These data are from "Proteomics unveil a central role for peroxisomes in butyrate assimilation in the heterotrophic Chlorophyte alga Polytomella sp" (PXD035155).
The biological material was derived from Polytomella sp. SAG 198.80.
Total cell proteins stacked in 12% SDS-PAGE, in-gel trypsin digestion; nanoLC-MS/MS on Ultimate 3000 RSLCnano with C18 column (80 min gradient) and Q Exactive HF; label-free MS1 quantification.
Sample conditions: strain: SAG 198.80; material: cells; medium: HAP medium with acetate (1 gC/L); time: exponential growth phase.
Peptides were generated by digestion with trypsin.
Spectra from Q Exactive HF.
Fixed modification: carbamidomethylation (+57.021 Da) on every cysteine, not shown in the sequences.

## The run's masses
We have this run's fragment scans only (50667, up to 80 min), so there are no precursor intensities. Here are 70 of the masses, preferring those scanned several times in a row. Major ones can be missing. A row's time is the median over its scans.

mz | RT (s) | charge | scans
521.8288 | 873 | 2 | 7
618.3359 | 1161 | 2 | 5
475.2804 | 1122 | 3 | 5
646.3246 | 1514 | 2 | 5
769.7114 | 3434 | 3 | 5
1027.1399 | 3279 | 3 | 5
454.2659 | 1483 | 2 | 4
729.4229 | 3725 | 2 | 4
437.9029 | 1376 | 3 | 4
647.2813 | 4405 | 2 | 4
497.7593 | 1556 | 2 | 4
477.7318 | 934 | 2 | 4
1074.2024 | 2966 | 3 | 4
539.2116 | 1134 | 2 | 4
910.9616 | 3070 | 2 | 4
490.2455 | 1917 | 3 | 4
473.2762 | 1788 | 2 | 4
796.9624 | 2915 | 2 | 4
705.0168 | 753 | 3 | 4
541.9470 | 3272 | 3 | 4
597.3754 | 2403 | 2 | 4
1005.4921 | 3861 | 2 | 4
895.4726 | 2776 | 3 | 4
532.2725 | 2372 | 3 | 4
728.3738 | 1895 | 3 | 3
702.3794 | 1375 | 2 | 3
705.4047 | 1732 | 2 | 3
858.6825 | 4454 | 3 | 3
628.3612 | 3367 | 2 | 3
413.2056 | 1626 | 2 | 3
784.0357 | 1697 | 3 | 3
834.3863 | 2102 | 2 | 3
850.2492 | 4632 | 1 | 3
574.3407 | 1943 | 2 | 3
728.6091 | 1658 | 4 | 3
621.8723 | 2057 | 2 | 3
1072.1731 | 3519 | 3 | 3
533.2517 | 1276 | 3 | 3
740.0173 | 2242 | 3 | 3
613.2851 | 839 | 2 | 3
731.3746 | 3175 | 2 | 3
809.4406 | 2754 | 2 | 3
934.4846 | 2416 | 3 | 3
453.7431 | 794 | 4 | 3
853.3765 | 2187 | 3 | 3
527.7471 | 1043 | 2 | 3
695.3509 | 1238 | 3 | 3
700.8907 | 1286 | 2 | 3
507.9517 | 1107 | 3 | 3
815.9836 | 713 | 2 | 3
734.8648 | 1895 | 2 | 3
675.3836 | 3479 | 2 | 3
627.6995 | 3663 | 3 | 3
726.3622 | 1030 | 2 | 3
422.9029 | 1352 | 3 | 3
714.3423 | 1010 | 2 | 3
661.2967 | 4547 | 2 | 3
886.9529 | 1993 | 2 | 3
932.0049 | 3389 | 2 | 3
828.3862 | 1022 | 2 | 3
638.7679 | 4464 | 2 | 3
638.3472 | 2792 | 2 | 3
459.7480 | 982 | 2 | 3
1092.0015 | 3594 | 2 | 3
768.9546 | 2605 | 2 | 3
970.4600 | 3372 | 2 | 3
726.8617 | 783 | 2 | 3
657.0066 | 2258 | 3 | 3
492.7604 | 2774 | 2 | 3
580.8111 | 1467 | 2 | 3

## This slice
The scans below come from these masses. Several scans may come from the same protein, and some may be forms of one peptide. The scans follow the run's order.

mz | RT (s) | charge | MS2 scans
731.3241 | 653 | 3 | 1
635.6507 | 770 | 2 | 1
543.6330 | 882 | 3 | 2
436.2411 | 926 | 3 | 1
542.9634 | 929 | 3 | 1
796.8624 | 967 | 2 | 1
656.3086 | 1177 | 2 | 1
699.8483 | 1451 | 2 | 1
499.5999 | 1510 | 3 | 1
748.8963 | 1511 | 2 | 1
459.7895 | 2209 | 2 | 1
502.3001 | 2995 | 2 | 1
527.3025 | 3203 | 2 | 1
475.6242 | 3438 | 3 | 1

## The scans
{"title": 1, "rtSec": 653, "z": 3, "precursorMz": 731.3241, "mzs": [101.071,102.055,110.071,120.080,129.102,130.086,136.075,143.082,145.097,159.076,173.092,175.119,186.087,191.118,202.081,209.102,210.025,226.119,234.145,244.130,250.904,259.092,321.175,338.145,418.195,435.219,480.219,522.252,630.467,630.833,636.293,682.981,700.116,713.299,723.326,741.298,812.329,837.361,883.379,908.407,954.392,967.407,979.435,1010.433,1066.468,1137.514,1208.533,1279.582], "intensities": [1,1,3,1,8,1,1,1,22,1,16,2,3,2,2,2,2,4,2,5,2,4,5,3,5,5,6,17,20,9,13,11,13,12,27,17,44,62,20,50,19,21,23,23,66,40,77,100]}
Proposed peptide: TAANSMEAHAAASAANSNSNSSK 0.99
What each peak is:
1279.582,y14
1208.533,y13
1066.468,y11
837.361,y8
908.407,y9
1137.514,y12
723.326,y7
979.435,y10
1010.433,y21²⁺
145.097,a2
967.407,b10-NH3
522.252,y5
173.092,b2
636.293,y6
129.102,y1-H2O
321.175,y3
435.219,y4
244.130,b3
418.195,y4-NH3
226.119,b3-H2O
338.145,internal EAH
110.071,immonium H
186.087,internal AN
234.145,y2
202.081,internal NS
209.102,internal AH
102.055,immonium E
130.086,y1-NH3
143.082,internal AA
159.076,internal AS

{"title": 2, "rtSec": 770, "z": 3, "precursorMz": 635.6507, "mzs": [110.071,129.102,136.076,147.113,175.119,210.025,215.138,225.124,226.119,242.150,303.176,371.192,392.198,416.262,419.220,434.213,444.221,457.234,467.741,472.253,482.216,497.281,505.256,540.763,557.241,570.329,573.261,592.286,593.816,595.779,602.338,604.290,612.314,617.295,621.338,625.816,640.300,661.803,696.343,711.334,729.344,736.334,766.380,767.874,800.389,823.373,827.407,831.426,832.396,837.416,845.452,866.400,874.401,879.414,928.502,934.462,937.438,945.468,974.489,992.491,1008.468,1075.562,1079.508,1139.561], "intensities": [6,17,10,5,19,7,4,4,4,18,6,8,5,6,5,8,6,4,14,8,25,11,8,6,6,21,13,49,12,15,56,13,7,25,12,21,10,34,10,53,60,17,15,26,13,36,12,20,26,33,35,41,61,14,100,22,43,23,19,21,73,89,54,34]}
Proposed peptide: LQELVDQAAAHHSAMQR 0.99
What each peak is:
1008.468,y9
729.344,y6
1079.508,y10
711.334,y13²⁺
592.286,y5
937.438,y8
866.400,y7
661.803,y12²⁺
832.396,y15²⁺
767.874,y14²⁺
175.119,y1
242.150,b2
595.779,y11-NH3²⁺
604.290,y11²⁺
434.213,y3
371.192,b3
505.256,y4
303.176,y2
110.071,immonium H
225.124,b2-NH3

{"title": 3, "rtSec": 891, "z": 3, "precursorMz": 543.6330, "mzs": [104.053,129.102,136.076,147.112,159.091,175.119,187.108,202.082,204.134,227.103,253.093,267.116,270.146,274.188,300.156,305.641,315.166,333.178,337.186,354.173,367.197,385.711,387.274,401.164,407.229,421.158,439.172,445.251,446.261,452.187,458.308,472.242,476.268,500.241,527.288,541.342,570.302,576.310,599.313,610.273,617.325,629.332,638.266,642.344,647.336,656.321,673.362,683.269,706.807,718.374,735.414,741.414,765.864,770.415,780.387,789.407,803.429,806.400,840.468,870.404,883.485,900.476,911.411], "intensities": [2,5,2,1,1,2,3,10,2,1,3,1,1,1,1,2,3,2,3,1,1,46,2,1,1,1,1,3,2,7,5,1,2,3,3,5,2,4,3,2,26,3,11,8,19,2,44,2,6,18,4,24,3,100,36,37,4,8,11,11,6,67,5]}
Proposed peptide: unidentified

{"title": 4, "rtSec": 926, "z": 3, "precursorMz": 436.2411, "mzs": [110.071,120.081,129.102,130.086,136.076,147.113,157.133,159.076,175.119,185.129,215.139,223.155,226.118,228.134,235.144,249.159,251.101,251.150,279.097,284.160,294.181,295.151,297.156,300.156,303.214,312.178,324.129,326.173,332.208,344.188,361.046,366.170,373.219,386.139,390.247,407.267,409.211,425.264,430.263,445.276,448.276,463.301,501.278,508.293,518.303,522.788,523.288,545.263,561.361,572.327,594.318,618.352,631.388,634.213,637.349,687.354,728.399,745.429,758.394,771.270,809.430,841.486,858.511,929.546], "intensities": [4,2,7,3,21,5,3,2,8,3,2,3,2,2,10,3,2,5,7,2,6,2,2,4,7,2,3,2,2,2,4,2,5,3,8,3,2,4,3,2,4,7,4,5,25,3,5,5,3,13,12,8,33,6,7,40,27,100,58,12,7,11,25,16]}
Proposed peptide: VYDALNLQSKR 0.99
What each peak is:
745.429,y6
631.388,y5
728.399,y6-NH3
518.303,y4
858.511,y7
136.076,immonium Y
929.546,y8
841.486,y7-NH3
235.144,a2
390.247,y3
175.119,y1
279.097,internal YD
303.214,y2
373.219,y6²⁺
300.156,internal DAL
501.278,y4-NH3
157.133,internal AL-CO
185.129,internal AL
522.788,y9²⁺
228.134,internal LN
251.101,internal YD-CO

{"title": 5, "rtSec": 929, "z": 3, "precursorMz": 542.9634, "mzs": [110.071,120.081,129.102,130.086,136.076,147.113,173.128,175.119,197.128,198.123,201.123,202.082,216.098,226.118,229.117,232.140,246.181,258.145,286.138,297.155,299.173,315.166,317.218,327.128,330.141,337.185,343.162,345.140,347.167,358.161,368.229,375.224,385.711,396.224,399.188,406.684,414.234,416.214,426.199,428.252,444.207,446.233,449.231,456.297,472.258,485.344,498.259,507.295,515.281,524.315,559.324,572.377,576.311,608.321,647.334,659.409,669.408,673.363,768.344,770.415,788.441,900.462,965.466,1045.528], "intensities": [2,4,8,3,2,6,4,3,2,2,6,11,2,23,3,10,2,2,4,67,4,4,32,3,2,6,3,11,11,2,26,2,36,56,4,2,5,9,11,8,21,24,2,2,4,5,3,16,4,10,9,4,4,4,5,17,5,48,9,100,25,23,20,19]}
Proposed peptide: SAASPLAATLAAAVAEGR 0.90
What each peak is:
673.363,y7
232.140,y2
337.185,y7²⁺
175.119,y1

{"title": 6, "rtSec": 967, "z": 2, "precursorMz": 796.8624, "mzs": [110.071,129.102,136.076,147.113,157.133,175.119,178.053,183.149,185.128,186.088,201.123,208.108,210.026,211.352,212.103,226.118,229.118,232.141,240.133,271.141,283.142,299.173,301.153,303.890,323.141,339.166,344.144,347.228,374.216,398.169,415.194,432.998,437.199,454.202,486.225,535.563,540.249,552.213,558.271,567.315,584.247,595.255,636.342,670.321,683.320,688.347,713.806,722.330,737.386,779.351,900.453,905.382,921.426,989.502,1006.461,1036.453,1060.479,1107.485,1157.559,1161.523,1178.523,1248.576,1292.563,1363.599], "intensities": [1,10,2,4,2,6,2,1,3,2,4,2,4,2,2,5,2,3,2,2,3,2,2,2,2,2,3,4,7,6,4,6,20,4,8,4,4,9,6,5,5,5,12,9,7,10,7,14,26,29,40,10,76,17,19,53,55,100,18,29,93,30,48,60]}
Proposed peptide: VEDSTCYTYVAAGR via the M+1 peak 0.99
What each peak is:
1363.599,y12
1060.479,y9
900.453,y8
1248.576,y11
1161.523,y10
737.386,y7
636.342,y6
374.216,y4
175.119,y1
201.123,a2
232.141,y2
344.144,b3
229.118,b2
136.076,immonium Y
299.173,internal VAAG

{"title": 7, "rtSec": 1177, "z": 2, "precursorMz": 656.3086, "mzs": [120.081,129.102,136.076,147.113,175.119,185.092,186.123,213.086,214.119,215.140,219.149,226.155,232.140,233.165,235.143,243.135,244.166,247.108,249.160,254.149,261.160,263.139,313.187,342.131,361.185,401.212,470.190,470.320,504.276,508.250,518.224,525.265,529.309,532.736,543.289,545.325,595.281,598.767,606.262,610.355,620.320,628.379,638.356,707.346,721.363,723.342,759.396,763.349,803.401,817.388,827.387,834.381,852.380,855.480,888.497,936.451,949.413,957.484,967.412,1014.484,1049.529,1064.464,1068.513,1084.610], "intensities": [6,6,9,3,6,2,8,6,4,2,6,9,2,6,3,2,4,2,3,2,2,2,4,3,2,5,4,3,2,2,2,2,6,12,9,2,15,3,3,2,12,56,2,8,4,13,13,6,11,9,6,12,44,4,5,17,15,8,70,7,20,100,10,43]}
Proposed peptide: FVPDEQSFEGR via the M+1 peak 0.99
What each peak is:
1064.464,y9
967.412,y8
852.380,y7
595.281,y5
723.342,y6
532.736,y9²⁺
834.381,y7-H2O
219.149,a2
213.086,internal PD
120.081,immonium F
175.119,y1
470.190,internal PDEQ
342.131,internal PDE
232.140,y2
508.250,y4
185.092,internal PD-CO
361.185,y3

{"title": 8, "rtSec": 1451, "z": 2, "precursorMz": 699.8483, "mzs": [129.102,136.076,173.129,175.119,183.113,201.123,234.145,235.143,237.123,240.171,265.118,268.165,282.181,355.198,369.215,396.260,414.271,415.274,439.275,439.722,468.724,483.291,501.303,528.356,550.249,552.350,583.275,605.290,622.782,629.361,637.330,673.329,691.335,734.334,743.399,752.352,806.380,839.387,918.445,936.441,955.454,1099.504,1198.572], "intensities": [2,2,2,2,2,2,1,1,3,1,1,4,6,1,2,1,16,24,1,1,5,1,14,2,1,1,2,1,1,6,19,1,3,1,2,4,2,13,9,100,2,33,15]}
Proposed peptide: VTVYPSDYGLER 0.99
What each peak is:
936.441,y8
1099.504,y9
637.330,y5
1198.572,y10
839.387,y7
282.181,b3-H2O
468.724,y8²⁺
752.352,y6
691.335,prec-NH3²⁺
201.123,b2
183.113,b2-H2O
136.076,immonium Y
175.119,y1
173.129,a2

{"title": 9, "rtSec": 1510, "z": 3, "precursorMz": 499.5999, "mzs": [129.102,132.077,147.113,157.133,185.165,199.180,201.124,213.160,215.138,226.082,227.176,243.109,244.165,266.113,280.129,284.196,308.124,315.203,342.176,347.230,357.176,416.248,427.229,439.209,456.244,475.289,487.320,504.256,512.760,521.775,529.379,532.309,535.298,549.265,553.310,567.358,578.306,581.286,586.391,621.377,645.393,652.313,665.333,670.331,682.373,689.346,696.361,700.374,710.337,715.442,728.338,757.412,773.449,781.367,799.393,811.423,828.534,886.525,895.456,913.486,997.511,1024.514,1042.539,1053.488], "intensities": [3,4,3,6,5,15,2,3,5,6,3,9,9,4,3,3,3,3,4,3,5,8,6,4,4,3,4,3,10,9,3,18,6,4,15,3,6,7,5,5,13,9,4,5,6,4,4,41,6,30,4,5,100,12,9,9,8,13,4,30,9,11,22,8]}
Proposed peptide: NQVLENVFHTAPK 0.99
What each peak is:
700.374,y6
913.486,y8
1042.539,y9
553.310,y5
1024.514,y9-H2O
512.760,y9-H2O²⁺
244.165,y2
521.775,y9²⁺
243.109,b2
416.248,y4
226.082,b2-NH3
578.306,y10²⁺
682.373,y6-H2O
535.298,y5-H2O
357.176,internal LEN
456.244,internal VLEN
342.176,b3
147.113,y1
129.102,y1-H2O
315.203,y3

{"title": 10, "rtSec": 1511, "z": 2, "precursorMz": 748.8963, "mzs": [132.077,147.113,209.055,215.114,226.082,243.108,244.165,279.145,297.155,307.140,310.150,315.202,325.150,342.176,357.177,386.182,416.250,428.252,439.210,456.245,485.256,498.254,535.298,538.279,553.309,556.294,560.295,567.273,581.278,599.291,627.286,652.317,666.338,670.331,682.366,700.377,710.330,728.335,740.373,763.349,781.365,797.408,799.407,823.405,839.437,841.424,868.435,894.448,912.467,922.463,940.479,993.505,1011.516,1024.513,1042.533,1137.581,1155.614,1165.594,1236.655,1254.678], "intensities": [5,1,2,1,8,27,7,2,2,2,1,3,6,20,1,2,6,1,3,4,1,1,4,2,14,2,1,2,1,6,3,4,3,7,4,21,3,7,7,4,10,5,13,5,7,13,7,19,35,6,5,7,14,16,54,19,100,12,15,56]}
The same neutral mass as scan 9, in a different charge state and at about the same time. Recurring here: scan 9's b3, y1, y2, y3, y4, y5, y6 and y9.
Proposed peptide: NQVLENVFHTAPK 0.99
What each peak is:
1155.614,y10
1254.678,y11
1042.533,y9
243.108,b2
700.377,y6
342.176,b3
1024.513,y9-H2O
553.309,y5
226.082,b2-NH3
244.165,y2
325.150,b3-NH3
416.250,y4
797.408,b7
682.366,y6-H2O
535.298,y5-H2O
456.245,internal VLEN
315.202,y3
386.182,internal FHT
567.273,b5-NH3
310.150,internal HTA
357.177,internal LEN
147.113,y1
215.114,a2

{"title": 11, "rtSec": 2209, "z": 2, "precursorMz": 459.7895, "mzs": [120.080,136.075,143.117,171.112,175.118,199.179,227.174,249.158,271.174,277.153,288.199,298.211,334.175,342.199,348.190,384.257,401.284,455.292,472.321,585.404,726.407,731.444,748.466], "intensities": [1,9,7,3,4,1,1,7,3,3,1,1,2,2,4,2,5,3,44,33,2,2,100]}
Proposed peptide: AVYIALLR 0.99
What each peak is:
748.466,y6
472.321,y4
585.404,y5
136.075,immonium Y
143.117,a2
249.158,internal YI-CO
401.284,y3
348.190,internal YIA
175.118,y1
271.174,y2-NH3
171.112,b2
455.292,y4-NH3
277.153,internal YI
731.444,y6-NH3
384.257,y3-NH3
334.175,b3
288.199,y2
298.211,internal IAL
227.174,internal LL
199.179,internal LL-CO

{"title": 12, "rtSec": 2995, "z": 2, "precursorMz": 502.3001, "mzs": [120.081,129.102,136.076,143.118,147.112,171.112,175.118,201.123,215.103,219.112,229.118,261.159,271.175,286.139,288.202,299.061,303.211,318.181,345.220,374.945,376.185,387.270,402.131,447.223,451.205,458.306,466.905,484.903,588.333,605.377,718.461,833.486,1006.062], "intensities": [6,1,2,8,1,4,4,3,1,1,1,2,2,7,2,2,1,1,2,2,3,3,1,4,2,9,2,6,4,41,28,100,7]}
Proposed peptide: AVDIFAVLR 0.99
What each peak is:
833.486,y7
605.377,y5
718.461,y6
458.306,y4
143.118,a2
286.139,b3
120.081,immonium F
175.118,y1
171.112,b2
447.223,internal DIFA
387.270,y3
201.123,internal DI-CO
376.185,internal DIF
271.175,y2-NH3
288.202,y2
261.159,internal IF
229.118,internal DI
318.181,internal FAV
219.112,internal FA
215.103,internal VD

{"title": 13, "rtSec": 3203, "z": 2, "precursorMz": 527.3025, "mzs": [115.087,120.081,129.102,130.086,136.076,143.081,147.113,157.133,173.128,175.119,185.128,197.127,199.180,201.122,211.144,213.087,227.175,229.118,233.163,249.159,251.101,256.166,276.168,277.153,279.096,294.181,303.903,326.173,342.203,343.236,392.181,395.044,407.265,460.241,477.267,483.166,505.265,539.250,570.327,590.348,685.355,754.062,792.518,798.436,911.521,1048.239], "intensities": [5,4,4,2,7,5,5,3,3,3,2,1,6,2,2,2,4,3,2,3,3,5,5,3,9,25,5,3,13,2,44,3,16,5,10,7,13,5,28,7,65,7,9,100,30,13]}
Proposed peptide: AALLDYLFK 0.99
What each peak is:
798.436,y6
685.355,y5
392.181,internal LDY
911.521,y7
570.327,y4
294.181,y2
407.265,y3
505.265,internal LLDY
342.203,internal LLD
279.096,internal DY
136.076,immonium Y
199.180,internal LL-CO
115.087,a2
539.250,internal DYLF
256.166,b3
143.081,b2
147.113,y1
276.168,y2-H2O
120.081,immonium F
129.102,y1-H2O
227.175,internal LL
229.118,internal LD
251.101,internal DY-CO
157.133,internal AL-CO
277.153,y2-NH3
185.128,internal AL
130.086,y1-NH3
201.122,internal LD-CO

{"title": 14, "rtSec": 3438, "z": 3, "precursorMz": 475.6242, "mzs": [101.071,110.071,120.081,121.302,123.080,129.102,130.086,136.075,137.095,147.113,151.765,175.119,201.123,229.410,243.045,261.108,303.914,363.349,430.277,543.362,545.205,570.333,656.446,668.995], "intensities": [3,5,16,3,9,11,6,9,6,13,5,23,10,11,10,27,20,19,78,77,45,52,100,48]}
Proposed peptide: TQLNLAQLLAIAR 0.90
What each peak is:
656.446,y6
430.277,y4
543.362,y5
175.119,y1
101.071,immonium Q

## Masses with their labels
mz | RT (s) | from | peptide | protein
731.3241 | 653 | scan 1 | TAANSMEAHAAASAANSNSNSSK | DNA polymerase phi subunit (A0A7S0UW32)
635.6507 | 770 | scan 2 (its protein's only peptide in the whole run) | LQELVDQAAAHHSAMQR | Uncharacterized protein (A0A7S0YBQ5) (rests on one peptide)
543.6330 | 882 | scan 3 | unassigned | -
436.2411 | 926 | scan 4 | VYDALNLQSKR | Mitochondrial ATP synthase subunit ASA5 (E6PBK7)
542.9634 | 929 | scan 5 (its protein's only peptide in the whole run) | SAASPLAATLAAAVAEGR | Uncharacterized protein (A0A7S0YGF4) (rests on one peptide)
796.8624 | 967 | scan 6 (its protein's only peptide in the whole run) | VEDSTCYTYVAAGR via the M+1 peak | Uncharacterized protein (A0A7S0Y943) (rests on one peptide)
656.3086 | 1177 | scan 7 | FVPDEQSFEGR via the M+1 peak | ESF1 RRM domain-containing protein (A0A7S0YFU7)
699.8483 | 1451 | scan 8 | VTVYPSDYGLER | ESF1 RRM domain-containing protein (A0A7S0YFU7)
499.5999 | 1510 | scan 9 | NQVLENVFHTAPK | Mitochondrial ATP synthase subunit ASA5 (E6PBK7)
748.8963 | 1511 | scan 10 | NQVLENVFHTAPK | Mitochondrial ATP synthase subunit ASA5 (E6PBK7)
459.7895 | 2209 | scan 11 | AVYIALLR | DNA polymerase phi subunit (A0A7S0UW32)
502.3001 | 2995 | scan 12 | AVDIFAVLR | ESF1 RRM domain-containing protein (A0A7S0YFU7)
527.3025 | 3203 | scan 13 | AALLDYLFK | DNA polymerase phi subunit (A0A7S0UW32)
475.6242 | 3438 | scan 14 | TQLNLAQLLAIAR | DNA polymerase phi subunit (A0A7S0UW32)

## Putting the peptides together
- Scans 1, 11, 13 and 14: 4 peptides of DNA polymerase phi subunit (PPAR00522_LOCUS9923, A0A7S0UW32, Polytomella parva). These scans cover residues 405-427, 506-513, 532-540 and 543-555 of its 910 residues.
- Scans 4, 9 and 10: 2 peptides of Mitochondrial ATP synthase subunit ASA5 (E6PBK7, Polytomella parva). These scans cover residues 59-71 and 87-97 of its 108 residues.
- Scans 7, 8 and 12: 3 peptides of ESF1 RRM domain-containing protein (PPAR00522_LOCUS10389, A0A7S0YFU7, Polytomella parva). These scans cover residues 51-59, 89-100 and 210-220 of its 299 residues.